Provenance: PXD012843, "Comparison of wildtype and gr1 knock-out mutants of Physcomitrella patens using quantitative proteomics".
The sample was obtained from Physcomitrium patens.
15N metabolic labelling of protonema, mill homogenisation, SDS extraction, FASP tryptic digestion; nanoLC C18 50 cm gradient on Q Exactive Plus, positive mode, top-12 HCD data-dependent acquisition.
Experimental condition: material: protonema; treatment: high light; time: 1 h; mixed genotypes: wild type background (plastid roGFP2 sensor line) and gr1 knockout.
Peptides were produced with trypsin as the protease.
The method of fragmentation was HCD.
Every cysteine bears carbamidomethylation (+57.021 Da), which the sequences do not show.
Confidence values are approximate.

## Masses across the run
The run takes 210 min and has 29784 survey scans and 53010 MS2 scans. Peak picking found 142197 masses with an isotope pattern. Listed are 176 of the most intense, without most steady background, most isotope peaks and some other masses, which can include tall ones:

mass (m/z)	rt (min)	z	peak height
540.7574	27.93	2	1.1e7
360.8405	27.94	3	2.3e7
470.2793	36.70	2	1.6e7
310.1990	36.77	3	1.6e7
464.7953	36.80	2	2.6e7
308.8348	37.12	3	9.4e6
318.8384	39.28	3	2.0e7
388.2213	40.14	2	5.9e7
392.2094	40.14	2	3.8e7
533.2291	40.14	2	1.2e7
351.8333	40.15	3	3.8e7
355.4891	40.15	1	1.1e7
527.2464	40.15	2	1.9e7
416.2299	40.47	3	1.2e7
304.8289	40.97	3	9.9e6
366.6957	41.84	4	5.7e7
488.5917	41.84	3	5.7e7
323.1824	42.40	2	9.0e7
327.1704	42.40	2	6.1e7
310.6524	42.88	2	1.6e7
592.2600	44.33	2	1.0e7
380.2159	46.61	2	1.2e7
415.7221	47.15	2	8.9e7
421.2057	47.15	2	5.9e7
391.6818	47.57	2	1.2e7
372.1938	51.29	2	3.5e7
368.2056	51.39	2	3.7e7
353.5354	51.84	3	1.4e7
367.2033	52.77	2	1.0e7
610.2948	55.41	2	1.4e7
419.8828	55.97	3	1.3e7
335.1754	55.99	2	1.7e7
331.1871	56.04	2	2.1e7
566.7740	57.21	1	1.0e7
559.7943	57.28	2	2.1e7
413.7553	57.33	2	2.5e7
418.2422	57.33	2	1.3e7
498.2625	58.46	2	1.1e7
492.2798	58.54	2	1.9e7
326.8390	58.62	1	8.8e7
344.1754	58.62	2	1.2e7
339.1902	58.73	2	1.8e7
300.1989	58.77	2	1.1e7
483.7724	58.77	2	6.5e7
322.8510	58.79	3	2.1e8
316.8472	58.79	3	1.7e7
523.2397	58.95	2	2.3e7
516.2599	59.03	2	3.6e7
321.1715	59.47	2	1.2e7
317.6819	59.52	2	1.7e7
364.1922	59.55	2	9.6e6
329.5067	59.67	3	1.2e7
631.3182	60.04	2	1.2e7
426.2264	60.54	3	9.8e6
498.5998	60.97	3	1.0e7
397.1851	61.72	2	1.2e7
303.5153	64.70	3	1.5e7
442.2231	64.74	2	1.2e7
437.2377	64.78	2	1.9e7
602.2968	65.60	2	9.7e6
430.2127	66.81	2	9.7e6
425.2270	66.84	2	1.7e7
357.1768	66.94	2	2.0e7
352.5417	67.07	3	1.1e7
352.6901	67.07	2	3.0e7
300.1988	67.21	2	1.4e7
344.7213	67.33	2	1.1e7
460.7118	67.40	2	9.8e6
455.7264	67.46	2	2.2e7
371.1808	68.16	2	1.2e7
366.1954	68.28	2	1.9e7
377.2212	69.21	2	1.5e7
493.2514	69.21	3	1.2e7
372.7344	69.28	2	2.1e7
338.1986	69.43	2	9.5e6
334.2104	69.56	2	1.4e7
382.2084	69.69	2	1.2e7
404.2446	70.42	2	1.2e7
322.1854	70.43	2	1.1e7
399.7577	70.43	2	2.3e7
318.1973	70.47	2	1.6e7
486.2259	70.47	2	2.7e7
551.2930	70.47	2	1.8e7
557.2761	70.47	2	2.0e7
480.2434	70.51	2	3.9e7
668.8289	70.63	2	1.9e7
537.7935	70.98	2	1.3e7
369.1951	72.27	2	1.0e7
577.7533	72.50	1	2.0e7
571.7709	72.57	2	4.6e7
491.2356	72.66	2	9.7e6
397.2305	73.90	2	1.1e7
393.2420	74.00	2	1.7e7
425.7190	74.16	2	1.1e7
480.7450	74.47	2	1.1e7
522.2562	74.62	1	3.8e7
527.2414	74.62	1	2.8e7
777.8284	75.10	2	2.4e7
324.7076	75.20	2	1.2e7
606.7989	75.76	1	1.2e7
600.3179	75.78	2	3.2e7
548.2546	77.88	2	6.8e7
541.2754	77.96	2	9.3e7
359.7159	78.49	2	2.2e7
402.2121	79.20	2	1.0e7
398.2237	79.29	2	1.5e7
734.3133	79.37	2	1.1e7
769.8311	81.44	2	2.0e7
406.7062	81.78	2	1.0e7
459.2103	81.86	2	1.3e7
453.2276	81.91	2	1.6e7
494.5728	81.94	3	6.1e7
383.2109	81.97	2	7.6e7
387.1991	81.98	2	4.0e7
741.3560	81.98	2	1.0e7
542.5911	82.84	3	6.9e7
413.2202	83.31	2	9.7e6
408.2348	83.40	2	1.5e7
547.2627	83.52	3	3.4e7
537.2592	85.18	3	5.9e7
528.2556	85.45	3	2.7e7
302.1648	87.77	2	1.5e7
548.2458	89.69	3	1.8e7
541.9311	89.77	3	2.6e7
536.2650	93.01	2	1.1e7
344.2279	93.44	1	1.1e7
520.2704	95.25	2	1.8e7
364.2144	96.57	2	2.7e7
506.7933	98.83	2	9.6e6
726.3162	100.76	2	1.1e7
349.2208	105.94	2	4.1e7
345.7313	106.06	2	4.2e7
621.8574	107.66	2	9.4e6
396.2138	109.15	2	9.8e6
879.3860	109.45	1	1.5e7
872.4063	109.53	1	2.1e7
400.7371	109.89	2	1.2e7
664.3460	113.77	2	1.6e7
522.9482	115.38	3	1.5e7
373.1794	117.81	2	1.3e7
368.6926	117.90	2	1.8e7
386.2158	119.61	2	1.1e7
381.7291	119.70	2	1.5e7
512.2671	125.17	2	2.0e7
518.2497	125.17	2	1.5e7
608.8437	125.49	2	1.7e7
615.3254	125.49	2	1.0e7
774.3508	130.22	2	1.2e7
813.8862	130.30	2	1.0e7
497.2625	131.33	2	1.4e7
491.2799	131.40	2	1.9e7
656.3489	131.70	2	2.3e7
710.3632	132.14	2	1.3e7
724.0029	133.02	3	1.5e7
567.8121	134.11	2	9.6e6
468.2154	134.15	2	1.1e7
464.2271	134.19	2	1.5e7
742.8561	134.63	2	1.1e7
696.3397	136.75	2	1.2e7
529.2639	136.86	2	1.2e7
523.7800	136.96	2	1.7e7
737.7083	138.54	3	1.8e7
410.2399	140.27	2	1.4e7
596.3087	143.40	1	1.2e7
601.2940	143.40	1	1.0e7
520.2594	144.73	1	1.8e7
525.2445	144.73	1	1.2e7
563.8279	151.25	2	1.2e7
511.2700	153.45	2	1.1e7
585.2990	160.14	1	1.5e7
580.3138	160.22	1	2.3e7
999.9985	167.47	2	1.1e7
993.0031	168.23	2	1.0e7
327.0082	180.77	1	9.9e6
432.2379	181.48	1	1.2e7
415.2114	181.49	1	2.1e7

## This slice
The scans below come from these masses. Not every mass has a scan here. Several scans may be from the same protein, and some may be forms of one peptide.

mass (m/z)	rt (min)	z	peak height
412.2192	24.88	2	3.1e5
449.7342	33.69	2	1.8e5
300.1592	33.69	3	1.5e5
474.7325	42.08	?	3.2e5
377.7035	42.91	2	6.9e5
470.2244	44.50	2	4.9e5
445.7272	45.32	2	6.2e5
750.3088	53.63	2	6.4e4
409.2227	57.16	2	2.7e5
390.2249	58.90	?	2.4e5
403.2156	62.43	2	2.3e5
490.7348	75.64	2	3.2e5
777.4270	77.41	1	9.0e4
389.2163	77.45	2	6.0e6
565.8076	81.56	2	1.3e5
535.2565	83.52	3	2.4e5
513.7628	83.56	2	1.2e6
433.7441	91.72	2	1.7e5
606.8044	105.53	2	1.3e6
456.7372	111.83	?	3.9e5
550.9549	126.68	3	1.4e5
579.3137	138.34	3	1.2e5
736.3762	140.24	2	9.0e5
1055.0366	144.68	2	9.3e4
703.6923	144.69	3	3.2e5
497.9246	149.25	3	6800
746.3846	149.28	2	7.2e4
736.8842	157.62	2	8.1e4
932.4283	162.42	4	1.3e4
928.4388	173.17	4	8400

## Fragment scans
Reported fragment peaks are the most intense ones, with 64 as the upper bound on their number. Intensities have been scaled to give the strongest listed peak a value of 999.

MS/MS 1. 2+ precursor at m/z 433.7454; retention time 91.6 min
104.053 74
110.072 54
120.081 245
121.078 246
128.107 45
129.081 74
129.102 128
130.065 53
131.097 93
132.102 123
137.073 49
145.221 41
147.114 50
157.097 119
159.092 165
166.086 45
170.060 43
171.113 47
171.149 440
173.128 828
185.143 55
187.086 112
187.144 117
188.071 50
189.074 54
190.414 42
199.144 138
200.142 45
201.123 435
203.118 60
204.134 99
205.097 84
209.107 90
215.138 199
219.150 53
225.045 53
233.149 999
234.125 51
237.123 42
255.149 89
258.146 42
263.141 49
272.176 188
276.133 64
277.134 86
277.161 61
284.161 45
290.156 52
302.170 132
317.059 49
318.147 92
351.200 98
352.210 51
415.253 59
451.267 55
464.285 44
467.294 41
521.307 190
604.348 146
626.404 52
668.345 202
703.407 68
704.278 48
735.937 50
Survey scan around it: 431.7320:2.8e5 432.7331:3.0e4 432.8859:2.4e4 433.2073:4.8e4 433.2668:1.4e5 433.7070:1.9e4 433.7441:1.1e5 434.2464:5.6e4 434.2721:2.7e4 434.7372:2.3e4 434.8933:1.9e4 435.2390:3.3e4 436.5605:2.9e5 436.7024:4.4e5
Peptide matches:
- VVM[+15.9949]GLFGK	99%
Peak annotations:
104.053 74 immonium M
110.072 54 ?
120.081 245 immonium F
121.078 246 ?
128.107 45 ?
129.081 74 ?
129.102 128 y1-H2O+
130.065 53 ?
131.097 93 ?
132.102 123 ?
137.073 49 ?
145.221 41 ?
147.114 50 y1+
157.097 119 ?
159.092 165 ?
166.086 45 ?
170.060 43 ?
171.113 47 ?
171.149 440 a2+
173.128 828 ?
185.143 55 ?
187.086 112 ?
187.144 117 ?
188.071 50 ?
189.074 54 ?
190.414 42 ?
199.144 138 b2+
200.142 45 ?
201.123 435 ?
203.118 60 ?
204.134 99 y2+
205.097 84 ?
209.107 90 ?
215.138 199 ?
219.150 53 ?
225.045 53 ?
233.149 999 ?
234.125 51 ?
237.123 42 ?
255.149 89 ?
258.146 42 ?
263.141 49 ?
272.176 188 ?
276.133 64 ?
277.134 86 ?
277.161 61 ?
284.161 45 ?
290.156 52 ?
302.170 132 ?
317.059 49 ?
318.147 92 M[+15.9949]GL internal
351.200 98 y3+
352.210 51 ?
415.253 59 ?
451.267 55 ?
464.285 44 y4+
467.294 41 ?
521.307 190 y5+
604.348 146 y6-CH4SO+
626.404 52 ?
668.345 202 y6+
703.407 68 ?
704.278 48 ?
735.937 50 ?

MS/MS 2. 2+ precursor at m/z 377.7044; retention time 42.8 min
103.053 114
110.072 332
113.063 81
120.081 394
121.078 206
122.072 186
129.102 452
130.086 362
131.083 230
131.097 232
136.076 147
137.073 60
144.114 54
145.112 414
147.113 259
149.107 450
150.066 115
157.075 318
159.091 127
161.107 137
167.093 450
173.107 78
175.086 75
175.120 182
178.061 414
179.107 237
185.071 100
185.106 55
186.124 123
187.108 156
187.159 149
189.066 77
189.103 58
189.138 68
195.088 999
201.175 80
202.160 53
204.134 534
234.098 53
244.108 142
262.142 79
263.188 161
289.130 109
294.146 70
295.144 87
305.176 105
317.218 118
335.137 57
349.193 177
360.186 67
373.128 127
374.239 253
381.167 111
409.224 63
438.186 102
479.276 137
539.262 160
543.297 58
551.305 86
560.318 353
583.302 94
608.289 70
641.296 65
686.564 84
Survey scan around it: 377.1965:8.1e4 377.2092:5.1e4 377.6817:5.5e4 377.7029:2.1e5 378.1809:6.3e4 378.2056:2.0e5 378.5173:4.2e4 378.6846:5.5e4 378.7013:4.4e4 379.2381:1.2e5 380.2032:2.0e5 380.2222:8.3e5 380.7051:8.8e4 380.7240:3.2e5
Peptide matches:
- GHWGLGK	99%
Peak annotations:
103.053 114 ?
110.072 332 immonium H
113.063 81 ?
120.081 394 ?
121.078 206 ?
122.072 186 ?
129.102 452 y1-H2O+
130.086 362 y1-NH3+
131.083 230 ?
131.097 232 ?
136.076 147 ?
137.073 60 ?
144.114 54 ?
145.112 414 ?
147.113 259 y1+
149.107 450 ?
150.066 115 ?
157.075 318 ?
159.091 127 immonium W
161.107 137 ?
167.093 450 a2+
173.107 78 ?
175.086 75 ?
175.120 182 ?
178.061 414 ?
179.107 237 ?
185.071 100 ?
185.106 55 ?
186.124 123 y2-H2O+
187.108 156 y2-NH3+
187.159 149 ?
189.066 77 ?
189.103 58 ?
189.138 68 ?
195.088 999 b2+
201.175 80 ?
202.160 53 ?
204.134 534 y2+
234.098 53 ?
244.108 142 WG internal
262.142 79 ?
263.188 161 ?
289.130 109 ?
294.146 70 ?
295.144 87 ?
305.176 105 ?
317.218 118 y3+
335.137 57 ?
349.193 177 y6++
360.186 67 ?
373.128 127 ?
374.239 253 y4+
381.167 111 b3+
409.224 63 ?
438.186 102 b4+
479.276 137 ?
539.262 160 ?
543.297 58 y5-NH3+
551.305 86 ?
560.318 353 y5+
583.302 94 ?
608.289 70 b6+
641.296 65 ?
686.564 84 ?

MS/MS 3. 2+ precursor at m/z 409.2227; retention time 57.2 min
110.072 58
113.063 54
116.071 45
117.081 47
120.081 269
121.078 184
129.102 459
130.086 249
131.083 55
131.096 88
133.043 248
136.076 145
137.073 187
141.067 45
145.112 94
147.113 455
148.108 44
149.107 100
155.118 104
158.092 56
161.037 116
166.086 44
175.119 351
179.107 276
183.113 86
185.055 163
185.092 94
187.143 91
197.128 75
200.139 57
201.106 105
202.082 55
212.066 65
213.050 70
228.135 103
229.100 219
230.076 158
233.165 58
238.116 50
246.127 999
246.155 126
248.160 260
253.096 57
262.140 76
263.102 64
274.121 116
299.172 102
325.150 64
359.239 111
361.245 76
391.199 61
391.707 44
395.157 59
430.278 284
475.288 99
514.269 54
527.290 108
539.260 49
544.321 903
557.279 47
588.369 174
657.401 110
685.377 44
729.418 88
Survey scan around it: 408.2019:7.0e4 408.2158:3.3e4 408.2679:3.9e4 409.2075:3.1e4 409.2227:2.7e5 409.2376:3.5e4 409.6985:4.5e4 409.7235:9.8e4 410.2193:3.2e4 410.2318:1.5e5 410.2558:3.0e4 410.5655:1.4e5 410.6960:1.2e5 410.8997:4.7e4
Peptide matches:
- CLNALAR	99%
Peak annotations:
110.072 58 ?
113.063 54 ?
116.071 45 ?
117.081 47 ?
120.081 269 ?
121.078 184 ?
129.102 459 ?
130.086 249 ?
131.083 55 ?
131.096 88 ?
133.043 248 a1+
136.076 145 ?
137.073 187 ?
141.067 45 ?
145.112 94 ?
147.113 455 ?
148.108 44 ?
149.107 100 ?
155.118 104 ?
158.092 56 y1-NH3+
161.037 116 ?
166.086 44 ?
175.119 351 y1+
179.107 276 ?
183.113 86 ?
185.055 163 ?
185.092 94 ?
187.143 91 ?
197.128 75 ?
200.139 57 ?
201.106 105 ?
202.082 55 ?
212.066 65 ?
213.050 70 ?
228.135 103 ?
229.100 219 ?
230.076 158 ?
233.165 58 ?
238.116 50 ?
246.127 999 a2+
246.155 126 y2+
248.160 260 ?
253.096 57 ?
262.140 76 ?
263.102 64 ?
274.121 116 b2+
299.172 102 LNA internal
325.150 64 ?
359.239 111 y3+
361.245 76 ?
391.199 61 ?
391.707 44 ?
395.157 59 ?
430.278 284 y4+
475.288 99 ?
514.269 54 ?
527.290 108 y5-NH3+
539.260 49 ?
544.321 903 y5+
557.279 47 ?
588.369 174 ?
657.401 110 y6+
685.377 44 ?
729.418 88 ?

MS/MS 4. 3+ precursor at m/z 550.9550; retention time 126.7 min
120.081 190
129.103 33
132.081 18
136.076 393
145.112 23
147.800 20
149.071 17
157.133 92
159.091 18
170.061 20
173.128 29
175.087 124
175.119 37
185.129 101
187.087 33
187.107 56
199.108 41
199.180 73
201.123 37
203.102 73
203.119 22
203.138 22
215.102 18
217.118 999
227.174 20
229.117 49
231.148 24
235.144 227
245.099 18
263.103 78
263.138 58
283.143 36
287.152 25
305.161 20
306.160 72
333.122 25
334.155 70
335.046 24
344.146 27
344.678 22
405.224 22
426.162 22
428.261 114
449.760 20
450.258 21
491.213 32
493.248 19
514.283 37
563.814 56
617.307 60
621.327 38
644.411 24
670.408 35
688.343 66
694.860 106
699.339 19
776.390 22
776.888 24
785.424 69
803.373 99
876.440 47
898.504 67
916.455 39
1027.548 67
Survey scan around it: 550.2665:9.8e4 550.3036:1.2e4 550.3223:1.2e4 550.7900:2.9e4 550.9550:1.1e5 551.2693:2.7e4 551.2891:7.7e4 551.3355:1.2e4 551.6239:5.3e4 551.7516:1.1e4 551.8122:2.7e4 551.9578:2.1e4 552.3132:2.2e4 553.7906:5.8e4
Peptide matches:
- VYFDVEIDNKPVGR	99%
Peak annotations:
120.081 190 immonium F
129.103 33 ?
132.081 18 ?
136.076 393 immonium Y
145.112 23 ?
147.800 20 ?
149.071 17 ?
157.133 92 ?
159.091 18 ?
170.061 20 ?
173.128 29 ?
175.087 124 ?
175.119 37 y1+
185.129 101 ?
187.087 33 ?
187.107 56 ?
199.108 41 ?
199.180 73 ?
201.123 37 ?
203.102 73 ?
203.119 22 ?
203.138 22 ?
215.102 18 ?
217.118 999 ?
227.174 20 ?
229.117 49 ?
231.148 24 ?
235.144 227 a2+
245.099 18 ?
263.103 78 ?
263.138 58 b2+
283.143 36 ?
287.152 25 ?
305.161 20 ?
306.160 72 ?
333.122 25 ?
334.155 70 ?
335.046 24 ?
344.146 27 DVE internal
344.678 22 ?
405.224 22 ?
426.162 22 YFD internal
428.261 114 y4+
449.760 20 y8++
450.258 21 y8++ isotope
491.213 32 FDVE internal
493.248 19 ?
514.283 37 y9++
563.814 56 y10++
617.307 60 ?
621.327 38 y11++
644.411 24 ?
670.408 35 y6+
688.343 66 ?
694.860 106 y12++
699.339 19 ?
776.390 22 y13++
776.888 24 y13++ isotope
785.424 69 y7+
803.373 99 ?
876.440 47 ?
898.504 67 y8+
916.455 39 ?
1027.548 67 y9+
Further peaks fit a co-eluting peptide: ALIDAPDMVR [z=2] - b2+ 185.129, y3+ 405.224, y5+ 617.307, y6+ 688.343, y7+ 803.373, y8+ 916.455

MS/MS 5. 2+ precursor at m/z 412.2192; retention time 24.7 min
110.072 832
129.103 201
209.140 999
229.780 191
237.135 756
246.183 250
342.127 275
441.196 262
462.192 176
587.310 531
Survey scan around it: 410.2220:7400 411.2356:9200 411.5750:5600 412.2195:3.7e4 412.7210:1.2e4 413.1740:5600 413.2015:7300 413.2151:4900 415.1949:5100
Peptide matches:
- HVPDEVK	30%
Peak annotations:
110.072 832 immonium H
129.103 201 y1-H2O+
209.140 999 a2+
229.780 191 ?
237.135 756 b2+
246.183 250 y2+
342.127 275 PDE internal
441.196 262 VPDE internal
462.192 176 ?
587.310 531 y5+

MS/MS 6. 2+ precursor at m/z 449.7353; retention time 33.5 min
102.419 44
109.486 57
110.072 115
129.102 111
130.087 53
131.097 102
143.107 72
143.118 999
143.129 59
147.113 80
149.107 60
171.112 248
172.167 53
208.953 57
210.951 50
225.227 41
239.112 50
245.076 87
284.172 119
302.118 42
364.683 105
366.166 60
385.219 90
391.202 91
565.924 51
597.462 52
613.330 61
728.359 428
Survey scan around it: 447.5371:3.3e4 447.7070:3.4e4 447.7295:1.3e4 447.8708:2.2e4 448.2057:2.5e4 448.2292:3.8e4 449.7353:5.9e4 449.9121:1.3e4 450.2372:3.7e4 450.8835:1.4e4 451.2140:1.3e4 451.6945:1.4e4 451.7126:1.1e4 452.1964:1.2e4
Peptide matches:
- GLDEVTHK	99%
Peak annotations:
102.419 44 ?
109.486 57 ?
110.072 115 immonium H
129.102 111 y1-H2O+
130.087 53 y1-NH3+
131.097 102 ?
143.107 72 ?
143.118 999 a2+
143.129 59 ?
147.113 80 y1+
149.107 60 ?
171.112 248 b2+
172.167 53 ?
208.953 57 ?
210.951 50 ?
225.227 41 ?
239.112 50 TH internal
245.076 87 DE internal
284.172 119 y2+
302.118 42 ?
364.683 105 y6++
366.166 60 ?
385.219 90 y3+
391.202 91 ?
565.924 51 ?
597.462 52 ?
613.330 61 y5+
728.359 428 y6+

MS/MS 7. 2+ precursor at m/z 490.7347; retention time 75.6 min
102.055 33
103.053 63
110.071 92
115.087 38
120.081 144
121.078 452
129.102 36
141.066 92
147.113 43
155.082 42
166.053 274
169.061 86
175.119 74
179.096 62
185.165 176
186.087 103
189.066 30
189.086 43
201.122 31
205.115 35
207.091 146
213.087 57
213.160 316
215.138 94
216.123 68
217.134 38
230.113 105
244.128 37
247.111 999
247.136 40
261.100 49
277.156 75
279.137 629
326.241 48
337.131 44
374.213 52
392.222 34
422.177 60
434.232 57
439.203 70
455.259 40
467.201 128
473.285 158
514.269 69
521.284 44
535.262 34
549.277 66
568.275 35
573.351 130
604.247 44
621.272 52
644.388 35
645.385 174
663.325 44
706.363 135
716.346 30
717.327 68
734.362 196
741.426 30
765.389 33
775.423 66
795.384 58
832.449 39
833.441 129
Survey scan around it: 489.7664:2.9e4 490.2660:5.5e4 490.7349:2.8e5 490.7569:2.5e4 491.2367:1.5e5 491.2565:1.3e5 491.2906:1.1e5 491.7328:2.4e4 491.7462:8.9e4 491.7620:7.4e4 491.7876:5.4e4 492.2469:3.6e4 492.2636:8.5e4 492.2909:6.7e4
Peptide matches:
- ANSGHPGLPM	55%
Peak annotations:
102.055 33 ?
103.053 63 ?
110.071 92 immonium H
115.087 38 ?
120.081 144 ?
121.078 452 ?
129.102 36 ?
141.066 92 ?
147.113 43 ?
155.082 42 ?
166.053 274 ?
169.061 86 b2-NH3+
175.119 74 ?
179.096 62 ?
185.165 176 ?
186.087 103 b2+
189.066 30 ?
189.086 43 ?
201.122 31 ?
205.115 35 ?
207.091 146 ?
213.087 57 ?
213.160 316 ?
215.138 94 ?
216.123 68 ?
217.134 38 ?
230.113 105 ?
244.128 37 ?
247.111 999 y2+
247.136 40 ?
261.100 49 ?
277.156 75 ?
279.137 629 ?
326.241 48 ?
337.131 44 ?
374.213 52 ?
392.222 34 ?
422.177 60 ?
434.232 57 ?
439.203 70 a5+
455.259 40 ?
467.201 128 b5+
473.285 158 ?
514.269 69 y5+
521.284 44 ?
535.262 34 ?
549.277 66 ?
568.275 35 ?
573.351 130 ?
604.247 44 b7-NH3+
621.272 52 b7+
644.388 35 ?
645.385 174 ?
663.325 44 ?
706.363 135 a8+
716.346 30 b8-H2O+
717.327 68 b8-NH3+
734.362 196 b8+
741.426 30 ?
765.389 33 ?
775.423 66 ?
795.384 58 y8+
832.449 39 ?
833.441 129 ?

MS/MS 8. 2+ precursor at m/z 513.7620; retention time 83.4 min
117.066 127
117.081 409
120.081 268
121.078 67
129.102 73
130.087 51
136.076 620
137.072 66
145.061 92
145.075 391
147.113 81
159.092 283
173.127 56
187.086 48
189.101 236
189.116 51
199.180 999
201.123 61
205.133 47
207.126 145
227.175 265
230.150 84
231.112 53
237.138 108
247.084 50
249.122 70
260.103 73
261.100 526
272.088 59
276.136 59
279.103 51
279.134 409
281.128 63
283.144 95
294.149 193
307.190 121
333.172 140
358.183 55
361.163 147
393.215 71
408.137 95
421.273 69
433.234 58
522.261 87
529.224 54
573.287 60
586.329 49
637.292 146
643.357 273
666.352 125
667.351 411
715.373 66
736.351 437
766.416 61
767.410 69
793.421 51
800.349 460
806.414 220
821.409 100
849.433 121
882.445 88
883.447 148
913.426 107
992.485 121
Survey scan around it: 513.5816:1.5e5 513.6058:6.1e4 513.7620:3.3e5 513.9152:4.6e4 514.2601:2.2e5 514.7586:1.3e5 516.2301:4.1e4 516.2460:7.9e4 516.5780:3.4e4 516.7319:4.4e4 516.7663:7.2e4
Peptide matches:
- ILYDEVM[+15.9949]K	99%
Peak annotations:
117.066 127 ?
117.081 409 ?
120.081 268 ?
121.078 67 ?
129.102 73 y1-H2O+
130.087 51 y1-NH3+
136.076 620 immonium Y
137.072 66 ?
145.061 92 ?
145.075 391 ?
147.113 81 y1+
159.092 283 ?
173.127 56 ?
187.086 48 ?
189.101 236 ?
189.116 51 ?
199.180 999 a2+
201.123 61 ?
205.133 47 ?
207.126 145 ?
227.175 265 b2+
230.150 84 y2-CH4SO+
231.112 53 ?
237.138 108 ?
247.084 50 ?
249.122 70 ?
260.103 73 ?
261.100 526 ?
272.088 59 ?
276.136 59 y2-H2O+
279.103 51 ?
279.134 409 ?
281.128 63 ?
283.144 95 ?
294.149 193 y2+
307.190 121 ?
333.172 140 ?
358.183 55 ?
361.163 147 ?
393.215 71 y3+
408.137 95 YDE internal
421.273 69 ?
433.234 58 ?
522.261 87 y4+
529.224 54 ?
573.287 60 y5-CH4SO+
586.329 49 ?
637.292 146 y5+
643.357 273 ?
666.352 125 ?
667.351 411 ?
715.373 66 b6-H2O+
736.351 437 y6-CH4SO+
766.416 61 ?
767.410 69 ?
793.421 51 ?
800.349 460 y6+
806.414 220 ?
821.409 100 ?
849.433 121 y7-CH4SO+
882.445 88 ?
883.447 148 ?
913.426 107 y7+
992.485 121 ?

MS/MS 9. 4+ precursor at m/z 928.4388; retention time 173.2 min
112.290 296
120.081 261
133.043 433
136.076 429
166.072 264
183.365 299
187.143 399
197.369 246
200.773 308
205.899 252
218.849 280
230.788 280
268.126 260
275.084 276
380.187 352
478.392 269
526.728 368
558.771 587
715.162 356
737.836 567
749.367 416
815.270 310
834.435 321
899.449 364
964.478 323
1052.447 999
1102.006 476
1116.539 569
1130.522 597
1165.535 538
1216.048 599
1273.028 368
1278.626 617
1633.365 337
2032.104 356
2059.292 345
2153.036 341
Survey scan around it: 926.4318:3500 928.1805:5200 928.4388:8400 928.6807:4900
Peptide matches:
- IVDHYTYCILGDGCNMEGISNEAASLAGHWGLGK at M+2	55%
- IVDHYTYCILGDGCN[+0.9840]MEGISNEAASLAGHWGLGK at M+1	5%
The 1 Da shift has two readings: isotope or deamidation.
Peak annotations (top candidate):
112.290 296 ?
120.081 261 ?
133.043 433 immonium C(cam)
136.076 429 immonium Y
166.072 264 ?
183.365 299 ?
187.143 399 ?
197.369 246 ?
200.773 308 ?
205.899 252 ?
218.849 280 ?
230.788 280 ?
268.126 260 ?
275.084 276 ?
380.187 352 ?
478.392 269 ?
526.728 368 b8++
558.771 587 ?
715.162 356 ?
737.836 567 ?
749.367 416 y15++
815.270 310 ?
834.435 321 y17++
899.449 364 ?
964.478 323 y19++
1052.447 999 b8+
1102.006 476 ?
1116.539 569 ?
1130.522 597 ?
1165.535 538 b9+
1216.048 599 y24++
1273.028 368 ?
1278.626 617 b10+
1633.365 337 ?
2032.104 356 ?
2059.292 345 ?
2153.036 341 ?

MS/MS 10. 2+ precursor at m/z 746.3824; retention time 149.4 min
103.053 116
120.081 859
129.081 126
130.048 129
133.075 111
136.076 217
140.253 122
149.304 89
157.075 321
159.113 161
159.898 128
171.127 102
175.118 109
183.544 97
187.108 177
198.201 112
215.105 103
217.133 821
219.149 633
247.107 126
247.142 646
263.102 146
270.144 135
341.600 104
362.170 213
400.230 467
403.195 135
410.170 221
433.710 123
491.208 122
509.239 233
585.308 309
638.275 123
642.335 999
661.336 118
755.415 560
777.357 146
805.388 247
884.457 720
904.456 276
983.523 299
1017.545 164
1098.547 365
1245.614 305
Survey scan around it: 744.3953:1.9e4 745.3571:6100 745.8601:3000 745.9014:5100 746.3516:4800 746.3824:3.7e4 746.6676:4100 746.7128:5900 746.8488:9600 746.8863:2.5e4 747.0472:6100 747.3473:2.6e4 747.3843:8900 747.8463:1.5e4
Peptide matches:
- VFFDVEIGGQPAGR	99%
Peak annotations:
103.053 116 ?
120.081 859 immonium F
129.081 126 ?
130.048 129 ?
133.075 111 ?
136.076 217 ?
140.253 122 ?
149.304 89 ?
157.075 321 ?
159.113 161 ?
159.898 128 ?
171.127 102 ?
175.118 109 y1+
183.544 97 ?
187.108 177 ?
198.201 112 ?
215.105 103 ?
217.133 821 ?
219.149 633 a2+
247.107 126 ?
247.142 646 b2+
263.102 146 FD internal
270.144 135 ?
341.600 104 ?
362.170 213 FDV internal
400.230 467 y4+
403.195 135 ?
410.170 221 FFD internal
433.710 123 ?
491.208 122 FDVE internal
509.239 233 b4+
585.308 309 y6+
638.275 123 ?
642.335 999 y7+
661.336 118 ?
755.415 560 y8+
777.357 146 ?
805.388 247 ?
884.457 720 y9+
904.456 276 ?
983.523 299 y10+
1017.545 164 ?
1098.547 365 y11+
1245.614 305 y12+

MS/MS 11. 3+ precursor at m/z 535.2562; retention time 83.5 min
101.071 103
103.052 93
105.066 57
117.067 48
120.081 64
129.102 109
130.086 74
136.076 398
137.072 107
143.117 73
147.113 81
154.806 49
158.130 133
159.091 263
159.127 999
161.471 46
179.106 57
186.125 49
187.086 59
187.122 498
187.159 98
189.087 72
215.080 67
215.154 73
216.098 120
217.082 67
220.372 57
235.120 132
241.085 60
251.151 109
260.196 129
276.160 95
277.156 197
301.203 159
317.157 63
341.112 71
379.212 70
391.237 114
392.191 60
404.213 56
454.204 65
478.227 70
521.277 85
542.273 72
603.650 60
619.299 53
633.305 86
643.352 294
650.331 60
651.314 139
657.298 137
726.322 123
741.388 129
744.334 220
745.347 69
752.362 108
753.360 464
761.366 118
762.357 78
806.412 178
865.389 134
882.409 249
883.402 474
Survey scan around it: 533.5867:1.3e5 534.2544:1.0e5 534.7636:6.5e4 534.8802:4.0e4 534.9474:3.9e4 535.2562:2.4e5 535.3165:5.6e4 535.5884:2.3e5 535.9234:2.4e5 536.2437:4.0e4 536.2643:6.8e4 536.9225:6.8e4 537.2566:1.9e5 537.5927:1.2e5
Peptide matches:
- HLAGYDSVQEEDLK	99%
Peak annotations:
101.071 103 immonium Q
103.052 93 ?
105.066 57 ?
117.067 48 ?
120.081 64 ?
129.102 109 y1-H2O+
130.086 74 y1-NH3+
136.076 398 immonium Y
137.072 107 ?
143.117 73 ?
147.113 81 y1+
154.806 49 ?
158.130 133 ?
159.091 263 ?
159.127 999 ?
161.471 46 ?
179.106 57 ?
186.125 49 ?
187.086 59 ?
187.122 498 ?
187.159 98 ?
189.087 72 ?
215.080 67 ?
215.154 73 ?
216.098 120 ?
217.082 67 ?
220.372 57 ?
235.120 132 ?
241.085 60 ?
251.151 109 b2+
260.196 129 y2+
276.160 95 ?
277.156 197 ?
301.203 159 ?
317.157 63 y5++
341.112 71 ?
379.212 70 b4+
391.237 114 ?
392.191 60 ?
404.213 56 ?
454.204 65 ?
478.227 70 ?
521.277 85 ?
542.273 72 b5+
603.650 60 ?
619.299 53 ?
633.305 86 y5+
643.352 294 ?
650.331 60 ?
651.314 139 ?
657.298 137 b6+
726.322 123 b7-H2O+
741.388 129 ?
744.334 220 b7+
745.347 69 ?
752.362 108 ?
753.360 464 ?
761.366 118 y6+
762.357 78 ?
806.412 178 ?
865.389 134 ?
882.409 249 ?
883.402 474 ?

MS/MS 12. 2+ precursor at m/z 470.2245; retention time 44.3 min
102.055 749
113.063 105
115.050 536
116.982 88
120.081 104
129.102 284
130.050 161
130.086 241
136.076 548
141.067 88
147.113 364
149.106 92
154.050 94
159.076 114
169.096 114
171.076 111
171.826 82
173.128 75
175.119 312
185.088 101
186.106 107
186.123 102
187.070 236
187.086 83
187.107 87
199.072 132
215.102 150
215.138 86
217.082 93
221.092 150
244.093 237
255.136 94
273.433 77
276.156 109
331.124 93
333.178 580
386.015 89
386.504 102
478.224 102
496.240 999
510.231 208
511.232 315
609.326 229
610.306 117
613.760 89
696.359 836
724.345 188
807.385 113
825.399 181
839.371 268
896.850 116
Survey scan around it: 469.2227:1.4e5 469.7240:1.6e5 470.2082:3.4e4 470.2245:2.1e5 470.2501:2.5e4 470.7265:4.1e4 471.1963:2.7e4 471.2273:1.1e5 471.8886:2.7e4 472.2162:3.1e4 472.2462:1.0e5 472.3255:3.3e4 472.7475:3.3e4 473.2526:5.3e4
Peptide matches:
- GGESIYGEK	99%
Peak annotations:
102.055 749 immonium E
113.063 105 ?
115.050 536 b2+
116.982 88 ?
120.081 104 ?
129.102 284 y1-H2O+
130.050 161 ?
130.086 241 y1-NH3+
136.076 548 immonium Y
141.067 88 ?
147.113 364 y1+
149.106 92 ?
154.050 94 ?
159.076 114 GE-CO internal
169.096 114 ?
171.076 111 ?
171.826 82 ?
173.128 75 ?
175.119 312 ?
185.088 101 ?
186.106 107 ?
186.123 102 ?
187.070 236 GE internal
187.086 83 ?
187.107 87 ?
199.072 132 ES-H2O internal
215.102 150 ?
215.138 86 ?
217.082 93 ES internal
221.092 150 YG internal
244.093 237 b3+
255.136 94 ?
273.433 77 ?
276.156 109 y2+
331.124 93 b4+
333.178 580 y3+
386.015 89 ?
386.504 102 ?
478.224 102 ?
496.240 999 y4+
510.231 208 ?
511.232 315 ?
609.326 229 y5+
610.306 117 ?
613.760 89 ?
696.359 836 y6+
724.345 188 ?
807.385 113 y7-H2O+
825.399 181 y7+
839.371 268 ?
896.850 116 ?

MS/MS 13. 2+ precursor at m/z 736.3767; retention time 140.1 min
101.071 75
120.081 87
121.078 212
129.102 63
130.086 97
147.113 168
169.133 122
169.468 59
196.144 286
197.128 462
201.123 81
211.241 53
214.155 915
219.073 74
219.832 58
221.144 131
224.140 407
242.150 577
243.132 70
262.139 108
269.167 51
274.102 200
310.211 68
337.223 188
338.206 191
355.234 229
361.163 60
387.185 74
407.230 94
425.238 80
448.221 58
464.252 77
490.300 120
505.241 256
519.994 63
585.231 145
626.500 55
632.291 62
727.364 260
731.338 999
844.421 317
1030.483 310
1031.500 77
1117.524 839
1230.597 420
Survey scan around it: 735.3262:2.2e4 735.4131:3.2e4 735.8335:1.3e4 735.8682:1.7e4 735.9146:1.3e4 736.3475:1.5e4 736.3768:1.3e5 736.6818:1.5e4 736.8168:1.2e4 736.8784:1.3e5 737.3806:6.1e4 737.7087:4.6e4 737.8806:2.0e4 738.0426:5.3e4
Peptide matches:
- QLISGELPEGWDK	99%
Peak annotations:
101.071 75 a1+
120.081 87 ?
121.078 212 ?
129.102 63 y1-H2O+
130.086 97 y1-NH3+
147.113 168 y1+
169.133 122 ?
169.468 59 ?
196.144 286 ?
197.128 462 ?
201.123 81 IS internal
211.241 53 ?
214.155 915 a2+
219.073 74 ?
219.832 58 ?
221.144 131 ?
224.140 407 b2-H2O+
242.150 577 b2+
243.132 70 EL internal
262.139 108 y2+
269.167 51 ?
274.102 200 SGE internal
310.211 68 ?
337.223 188 b3-H2O+
338.206 191 b3-NH3+
355.234 229 b3+
361.163 60 ?
387.185 74 ISGE internal
407.230 94 ?
425.238 80 b4-NH3+
448.221 58 y3+
464.252 77 ?
490.300 120 ?
505.241 256 y4+
519.994 63 ?
585.231 145 PEGWD internal
626.500 55 ?
632.291 62 ?
727.364 260 prec-H2O++
731.338 999 y6+
844.421 317 y7+
1030.483 310 y9+
1031.500 77 ?
1117.524 839 y10+
1230.597 420 y11+

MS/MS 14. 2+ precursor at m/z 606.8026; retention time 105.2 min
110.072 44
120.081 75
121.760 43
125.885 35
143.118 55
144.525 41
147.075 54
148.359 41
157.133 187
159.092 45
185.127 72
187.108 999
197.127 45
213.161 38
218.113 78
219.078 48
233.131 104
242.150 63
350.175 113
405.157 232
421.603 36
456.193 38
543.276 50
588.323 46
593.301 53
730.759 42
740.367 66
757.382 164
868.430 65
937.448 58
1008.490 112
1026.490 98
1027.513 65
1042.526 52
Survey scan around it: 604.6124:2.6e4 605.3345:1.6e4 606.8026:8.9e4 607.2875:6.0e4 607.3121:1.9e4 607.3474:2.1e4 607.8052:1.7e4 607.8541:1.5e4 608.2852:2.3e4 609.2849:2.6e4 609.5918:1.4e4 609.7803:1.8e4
Peptide matches:
- AIGVDHFGASAPA	99%
Peak annotations:
110.072 44 immonium H
120.081 75 immonium F
121.760 43 ?
125.885 35 ?
143.118 55 ?
144.525 41 ?
147.075 54 ?
148.359 41 ?
157.133 187 a2+
159.092 45 ?
185.127 72 b2+
187.108 999 y2+
197.127 45 ?
213.161 38 ?
218.113 78 ?
219.078 48 ?
233.131 104 ?
242.150 63 b3+
350.175 113 ?
405.157 232 ?
421.603 36 ?
456.193 38 ?
543.276 50 ?
588.323 46 ?
593.301 53 b6+
730.759 42 ?
740.367 66 b7+
757.382 164 ?
868.430 65 b9+
937.448 58 b10-H2O+
1008.490 112 b11-H2O+
1026.490 98 b11+
1027.513 65 ?
1042.526 52 ?

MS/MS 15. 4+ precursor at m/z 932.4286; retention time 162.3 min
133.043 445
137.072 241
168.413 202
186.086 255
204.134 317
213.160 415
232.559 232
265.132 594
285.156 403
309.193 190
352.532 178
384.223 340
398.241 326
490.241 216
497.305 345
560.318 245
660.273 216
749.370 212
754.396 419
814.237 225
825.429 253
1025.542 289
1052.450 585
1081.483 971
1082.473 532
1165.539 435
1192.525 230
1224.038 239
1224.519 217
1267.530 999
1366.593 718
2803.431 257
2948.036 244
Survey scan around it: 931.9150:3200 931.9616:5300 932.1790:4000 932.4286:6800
Peptide matches:
- IVDHYTYCILGDGCNM[+15.9949]EGISNEAASLAGHWGLGK at M+2	85%
Peak annotations:
133.043 445 immonium C(cam)
137.072 241 ?
168.413 202 ?
186.086 255 ?
204.134 317 y2+
213.160 415 b2+
232.559 232 ?
265.132 594 ?
285.156 403 ?
309.193 190 ?
352.532 178 ?
384.223 340 ?
398.241 326 ?
490.241 216 ?
497.305 345 ?
560.318 245 y5+
660.273 216 ?
749.370 212 y15++
754.396 419 y7+
814.237 225 ?
825.429 253 y8+
1025.542 289 y10+
1052.450 585 b8+
1081.483 971 ?
1082.473 532 ?
1165.539 435 b9+
1192.525 230 ?
1224.038 239 y24++
1224.519 217 ?
1267.530 999 ?
1366.593 718 ?
2803.431 257 ?
2948.036 244 ?

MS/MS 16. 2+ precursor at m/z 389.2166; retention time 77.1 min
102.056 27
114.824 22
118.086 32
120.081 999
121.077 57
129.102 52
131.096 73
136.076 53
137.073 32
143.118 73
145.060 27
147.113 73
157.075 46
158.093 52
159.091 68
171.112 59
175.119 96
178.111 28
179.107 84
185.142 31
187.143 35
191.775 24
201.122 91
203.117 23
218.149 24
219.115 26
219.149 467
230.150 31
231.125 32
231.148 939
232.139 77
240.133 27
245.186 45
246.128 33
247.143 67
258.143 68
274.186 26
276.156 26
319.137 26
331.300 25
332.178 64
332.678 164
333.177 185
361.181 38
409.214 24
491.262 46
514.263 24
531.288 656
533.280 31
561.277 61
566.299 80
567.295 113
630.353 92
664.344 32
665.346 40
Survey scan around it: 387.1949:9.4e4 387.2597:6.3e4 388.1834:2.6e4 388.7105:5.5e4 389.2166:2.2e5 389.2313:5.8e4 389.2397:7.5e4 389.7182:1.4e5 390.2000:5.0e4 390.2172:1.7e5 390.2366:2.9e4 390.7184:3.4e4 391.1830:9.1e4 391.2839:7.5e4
Peptide matches:
- FVGLEGR	90%
Peak annotations:
102.056 27 immonium E
114.824 22 ?
118.086 32 ?
120.081 999 immonium F
121.077 57 ?
129.102 52 ?
131.096 73 ?
136.076 53 ?
137.073 32 ?
143.118 73 GL-CO internal
145.060 27 ?
147.113 73 ?
157.075 46 ?
158.093 52 y1-NH3+
159.091 68 ?
171.112 59 GL internal
175.119 96 y1+
178.111 28 ?
179.107 84 ?
185.142 31 ?
187.143 35 ?
191.775 24 ?
201.122 91 ?
203.117 23 ?
218.149 24 ?
219.115 26 ?
219.149 467 a2+
230.150 31 ?
231.125 32 ?
231.148 939 ?
232.139 77 y2+
240.133 27 ?
245.186 45 ?
246.128 33 ?
247.143 67 b2+
258.143 68 ?
274.186 26 ?
276.156 26 ?
319.137 26 ?
331.300 25 ?
332.178 64 ?
332.678 164 ?
333.177 185 ?
361.181 38 y3+
409.214 24 ?
491.262 46 ?
514.263 24 y5-NH3+
531.288 656 y5+
533.280 31 ?
561.277 61 ?
566.299 80 ?
567.295 113 ?
630.353 92 y6+
664.344 32 ?
665.346 40 ?

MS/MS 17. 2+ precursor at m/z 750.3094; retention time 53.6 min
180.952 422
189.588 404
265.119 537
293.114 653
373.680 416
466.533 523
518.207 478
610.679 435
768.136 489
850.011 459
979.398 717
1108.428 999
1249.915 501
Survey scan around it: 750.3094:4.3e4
Peptide matches:
- EYVESGDNAEACR	90%
Peak annotations:
180.952 422 ?
189.588 404 ?
265.119 537 a2+
293.114 653 b2+
373.680 416 ?
466.533 523 ?
518.207 478 y4-NH3+
610.679 435 ?
768.136 489 ?
850.011 459 ?
979.398 717 y9+
1108.428 999 y10+
1249.915 501 ?

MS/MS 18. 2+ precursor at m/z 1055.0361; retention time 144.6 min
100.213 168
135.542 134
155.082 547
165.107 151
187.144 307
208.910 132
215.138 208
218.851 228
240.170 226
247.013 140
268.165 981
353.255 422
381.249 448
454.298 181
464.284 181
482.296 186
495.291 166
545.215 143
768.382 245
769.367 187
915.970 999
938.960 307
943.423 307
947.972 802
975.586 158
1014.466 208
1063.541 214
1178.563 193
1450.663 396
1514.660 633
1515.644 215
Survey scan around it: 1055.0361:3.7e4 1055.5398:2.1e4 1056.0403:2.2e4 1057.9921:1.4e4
Peptide matches:
- TLPGLIGGSADLASSNM[+15.9949]TLM[+15.9949]K	90%
Peak annotations:
100.213 168 ?
135.542 134 ?
155.082 547 ?
165.107 151 ?
187.144 307 a2+
208.910 132 ?
215.138 208 b2+
218.851 228 ?
240.170 226 ?
247.013 140 ?
268.165 981 LPG internal
353.255 422 ?
381.249 448 LPGL internal
454.298 181 ?
464.284 181 b5-H2O+
482.296 186 b5+
495.291 166 PGLIGG internal
545.215 143 ?
768.382 245 ?
769.367 187 y6+
915.970 999 y19-CH4SO++
938.960 307 y19-H2O++
943.423 307 y8+
947.972 802 y19++
975.586 158 ?
1014.466 208 y9+
1063.541 214 y10-CH4SO+
1178.563 193 ?
1450.663 396 ?
1514.660 633 y15+
1515.644 215 ?

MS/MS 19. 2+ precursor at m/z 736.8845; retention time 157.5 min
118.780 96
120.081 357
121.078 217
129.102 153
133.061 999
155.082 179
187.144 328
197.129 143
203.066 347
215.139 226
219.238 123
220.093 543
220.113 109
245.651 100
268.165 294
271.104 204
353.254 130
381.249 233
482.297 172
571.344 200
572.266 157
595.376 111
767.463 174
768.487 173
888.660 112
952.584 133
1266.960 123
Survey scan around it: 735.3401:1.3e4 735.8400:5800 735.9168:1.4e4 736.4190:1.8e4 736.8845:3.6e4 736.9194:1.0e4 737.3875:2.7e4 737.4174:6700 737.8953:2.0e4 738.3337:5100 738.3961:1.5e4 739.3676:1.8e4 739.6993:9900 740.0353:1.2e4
Against scan 18, the neutral mass is about 636.30 Da lighter. Recurring here: that scan's b2+ and b5+. Shifted by that mass: scan 18's y6+ to 133.061 (y1+ here).
Peptide matches:
- TLPGLIGGSADLASSN	90%
Peak annotations:
118.780 96 ?
120.081 357 ?
121.078 217 ?
129.102 153 ?
133.061 999 y1+
155.082 179 PG internal
187.144 328 a2+
197.129 143 b2-H2O+
203.066 347 y2-NH3+
215.139 226 b2+
219.238 123 ?
220.093 543 y2+
220.113 109 ?
245.651 100 ?
268.165 294 LPG internal
271.104 204 ?
353.254 130 ?
381.249 233 LPGL internal
482.297 172 b5+
571.344 200 ?
572.266 157 ?
595.376 111 b6+
767.463 174 ?
768.487 173 ?
888.660 112 ?
952.584 133 ?
1266.960 123 ?

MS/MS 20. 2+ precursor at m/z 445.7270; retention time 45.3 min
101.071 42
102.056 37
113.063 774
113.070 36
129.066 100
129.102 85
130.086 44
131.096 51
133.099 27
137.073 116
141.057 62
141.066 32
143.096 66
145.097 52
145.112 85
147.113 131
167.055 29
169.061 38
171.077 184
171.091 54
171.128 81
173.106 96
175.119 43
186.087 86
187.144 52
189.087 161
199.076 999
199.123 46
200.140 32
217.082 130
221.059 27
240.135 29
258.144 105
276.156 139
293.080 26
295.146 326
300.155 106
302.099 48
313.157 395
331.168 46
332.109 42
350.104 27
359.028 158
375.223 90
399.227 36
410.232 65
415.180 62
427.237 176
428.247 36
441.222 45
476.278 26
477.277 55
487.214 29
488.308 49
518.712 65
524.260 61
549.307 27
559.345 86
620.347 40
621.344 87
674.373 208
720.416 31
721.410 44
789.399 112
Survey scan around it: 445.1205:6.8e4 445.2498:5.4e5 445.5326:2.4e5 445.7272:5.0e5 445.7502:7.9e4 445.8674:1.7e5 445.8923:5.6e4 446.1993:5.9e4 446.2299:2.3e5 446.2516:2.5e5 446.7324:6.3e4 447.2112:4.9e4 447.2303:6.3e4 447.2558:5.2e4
Peptide matches:
- TDDALVEK	99%
Peak annotations:
101.071 42 ?
102.056 37 immonium E
113.063 774 ?
113.070 36 ?
129.066 100 ?
129.102 85 y1-H2O+
130.086 44 y1-NH3+
131.096 51 ?
133.099 27 ?
137.073 116 ?
141.057 62 ?
141.066 32 ?
143.096 66 ?
145.097 52 ?
145.112 85 ?
147.113 131 y1+
167.055 29 ?
169.061 38 ?
171.077 184 ?
171.091 54 ?
171.128 81 ?
173.106 96 ?
175.119 43 ?
186.087 86 ?
187.144 52 ?
189.087 161 a2+
199.076 999 ?
199.123 46 ?
200.140 32 ?
217.082 130 b2+
221.059 27 ?
240.135 29 ?
258.144 105 y2-H2O+
276.156 139 y2+
293.080 26 ?
295.146 326 ?
300.155 106 ?
302.099 48 ?
313.157 395 ?
331.168 46 ?
332.109 42 b3+
350.104 27 ?
359.028 158 ?
375.223 90 y3+
399.227 36 ?
410.232 65 ?
415.180 62 ?
427.237 176 ?
428.247 36 ?
441.222 45 ?
476.278 26 ?
477.277 55 ?
487.214 29 ?
488.308 49 y4+
518.712 65 ?
524.260 61 ?
549.307 27 ?
559.345 86 y5+
620.347 40 ?
621.344 87 ?
674.373 208 y6+
720.416 31 ?
721.410 44 ?
789.399 112 y7+

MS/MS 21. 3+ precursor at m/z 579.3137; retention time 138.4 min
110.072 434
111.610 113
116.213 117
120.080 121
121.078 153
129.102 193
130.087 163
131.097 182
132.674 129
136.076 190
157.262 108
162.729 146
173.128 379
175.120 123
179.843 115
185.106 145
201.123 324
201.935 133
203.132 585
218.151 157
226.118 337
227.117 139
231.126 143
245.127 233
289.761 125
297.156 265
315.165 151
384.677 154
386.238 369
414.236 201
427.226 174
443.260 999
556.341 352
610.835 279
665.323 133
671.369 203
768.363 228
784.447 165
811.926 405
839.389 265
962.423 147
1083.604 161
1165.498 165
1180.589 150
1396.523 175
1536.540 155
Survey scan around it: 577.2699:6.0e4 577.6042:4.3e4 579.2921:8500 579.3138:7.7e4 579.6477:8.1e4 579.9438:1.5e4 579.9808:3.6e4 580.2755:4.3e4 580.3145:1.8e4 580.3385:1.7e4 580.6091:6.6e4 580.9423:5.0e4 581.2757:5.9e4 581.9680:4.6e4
Peptide matches:
- ISDSIHDLALDIPQAK	95%
Peak annotations:
110.072 434 immonium H
111.610 113 ?
116.213 117 ?
120.080 121 ?
121.078 153 ?
129.102 193 y1-H2O+
130.087 163 y1-NH3+
131.097 182 ?
132.674 129 ?
136.076 190 ?
157.262 108 ?
162.729 146 ?
173.128 379 a2+
175.120 123 ?
179.843 115 ?
185.106 145 ?
201.123 324 b2+
201.935 133 ?
203.132 585 ?
218.151 157 y2+
226.118 337 PQ internal
227.117 139 ?
231.126 143 ?
245.127 233 ?
289.761 125 ?
297.156 265 PQA internal
315.165 151 ?
384.677 154 b7++
386.238 369 ?
414.236 201 ?
427.226 174 ?
443.260 999 y4+
556.341 352 y5+
610.835 279 y11++
665.323 133 ?
671.369 203 y6+
768.363 228 b7+
784.447 165 y7+
811.926 405 y15++
839.389 265 ?
962.423 147 ?
1083.604 161 y10+
1165.498 165 ?
1180.589 150 b11+
1396.523 175 ?
1536.540 155 ?

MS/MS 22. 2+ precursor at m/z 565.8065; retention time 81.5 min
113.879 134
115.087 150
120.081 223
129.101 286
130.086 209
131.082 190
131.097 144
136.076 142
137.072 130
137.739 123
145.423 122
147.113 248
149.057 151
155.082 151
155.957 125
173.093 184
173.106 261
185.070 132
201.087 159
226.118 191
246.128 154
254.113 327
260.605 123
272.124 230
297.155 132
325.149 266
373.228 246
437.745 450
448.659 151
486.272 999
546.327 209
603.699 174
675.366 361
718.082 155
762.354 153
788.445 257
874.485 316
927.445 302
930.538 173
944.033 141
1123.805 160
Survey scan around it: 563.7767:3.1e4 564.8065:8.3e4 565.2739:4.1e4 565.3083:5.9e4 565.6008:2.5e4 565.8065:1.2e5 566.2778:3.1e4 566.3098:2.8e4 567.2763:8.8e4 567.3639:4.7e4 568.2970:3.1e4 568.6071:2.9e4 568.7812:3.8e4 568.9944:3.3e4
Peptide matches:
- EAAALEASLQK	99%
Peak annotations:
113.879 134 ?
115.087 150 ?
120.081 223 ?
129.101 286 y1-H2O+
130.086 209 y1-NH3+
131.082 190 ?
131.097 144 ?
136.076 142 ?
137.072 130 ?
137.739 123 ?
145.423 122 ?
147.113 248 y1+
149.057 151 ?
155.082 151 ?
155.957 125 ?
173.093 184 a2+
173.106 261 ?
185.070 132 ?
201.087 159 b2+
226.118 191 ?
246.128 154 ?
254.113 327 b3-H2O+
260.605 123 ?
272.124 230 b3+
297.155 132 ?
325.149 266 b4-H2O+
373.228 246 ?
437.745 450 ?
448.659 151 ?
486.272 999 ?
546.327 209 y5+
603.699 174 ?
675.366 361 y6+
718.082 155 ?
762.354 153 ?
788.445 257 y7+
874.485 316 ?
927.445 302 ?
930.538 173 ?
944.033 141 ?
1123.805 160 ?

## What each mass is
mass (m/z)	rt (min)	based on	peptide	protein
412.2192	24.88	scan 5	HVPDEVK (only a guess)	transketolase (A0A2K1JYG0), if the peptide is right
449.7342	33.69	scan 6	GLDEVTHK	Peptidyl-prolyl cis-trans isomerase (A0A2K1IH38)
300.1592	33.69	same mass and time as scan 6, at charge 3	GLDEVTHK	Peptidyl-prolyl cis-trans isomerase (A0A2K1IH38)
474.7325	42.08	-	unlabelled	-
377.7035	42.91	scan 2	GHWGLGK	transketolase (A0A2K1JYG0)
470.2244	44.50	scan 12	GGESIYGEK	Peptidyl-prolyl cis-trans isomerase (A0A2K1IH38)
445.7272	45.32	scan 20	TDDALVEK	transketolase (A0A2K1JYG0) (or a close relative)
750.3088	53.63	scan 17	EYVESGDNAEACR	MI domain-containing protein (A0A2K1IAX4)
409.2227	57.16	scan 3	CLNALAR	transketolase (A0A2K1JYG0)
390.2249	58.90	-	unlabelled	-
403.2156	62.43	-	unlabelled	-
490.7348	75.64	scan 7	ANSGHPGLPM (uncertain)	transketolase (A0A2K1JYG0), if the peptide is right
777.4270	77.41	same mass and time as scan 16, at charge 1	FVGLEGR	transketolase (A0A2K1JYG0)
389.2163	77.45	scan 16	FVGLEGR	transketolase (A0A2K1JYG0)
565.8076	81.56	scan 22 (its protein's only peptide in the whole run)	EAAALEASLQK	SOUL heme-binding protein (A0A2K1KQ03) (rests on one peptide)
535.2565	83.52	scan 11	HLAGYDSVQEEDLK	transketolase (A0A2K1JYG0)
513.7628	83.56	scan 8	ILYDEVM[+15.9949]K	transketolase (A0A2K1JYG0)
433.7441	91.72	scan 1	VVM[+15.9949]GLFGK	Peptidyl-prolyl cis-trans isomerase (A0A2K1IH38)
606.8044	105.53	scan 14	AIGVDHFGASAPA	transketolase (A0A2K1JYG0)
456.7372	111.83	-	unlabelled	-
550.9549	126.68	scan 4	VYFDVEIDNKPVGR	a variant or close relative of Peptidyl-prolyl cis-trans isomerase (A0A2K1IH38)
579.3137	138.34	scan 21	ISDSIHDLALDIPQAK	MI domain-containing protein (A0A2K1IAX4)
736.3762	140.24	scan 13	QLISGELPEGWDK	transketolase (A0A2K1JYG0)
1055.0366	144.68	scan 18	TLPGLIGGSADLASSNM[+15.9949]TLM[+15.9949]K	transketolase (A0A2K1JYG0)
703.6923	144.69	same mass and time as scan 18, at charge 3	TLPGLIGGSADLASSNM[+15.9949]TLM[+15.9949]K	transketolase (A0A2K1JYG0)
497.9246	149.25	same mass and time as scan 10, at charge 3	VFFDVEIGGQPAGR	Peptidyl-prolyl cis-trans isomerase (A0A2K1IH38)
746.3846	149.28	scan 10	VFFDVEIGGQPAGR	Peptidyl-prolyl cis-trans isomerase (A0A2K1IH38)
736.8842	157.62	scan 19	TLPGLIGGSADLASSN	transketolase (A0A2K1JYG0)
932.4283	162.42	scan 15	IVDHYTYCILGDGCNM[+15.9949]EGISNEAASLAGHWGLGK at M+2	transketolase (A0A2K1JYG0)
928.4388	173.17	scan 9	IVDHYTYCILGDGCNMEGISNEAASLAGHWGLGK at M+2 (uncertain)	transketolase (A0A2K1JYG0), if the peptide is right

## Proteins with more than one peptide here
- Scans 1, 4, 6, 10 and 12: 5 peptides of Peptidyl-prolyl cis-trans isomerase (LOC112276714, A0A2K1IH38) or of its close relatives.
- Scans 2, 3, 8, 11, 13, 14, 15, 16, 18, 19 and 20: 11 peptides of transketolase (LOC112287251, A0A2K1JYG0). These scans cover residues 82-89, 122-129, 159-172, 228-261, 413-425, 446-473 and 706-725 of its 748 residues. 1 of the peptides could also come from a close relative. Scans 5, 7 and 9 may belong here too.
- Scans 17 and 21: 2 peptides of MI domain-containing protein (LOC112278360, A0A2K1IAX4). These scans cover residues 306-318 and 375-390 of its 722 residues.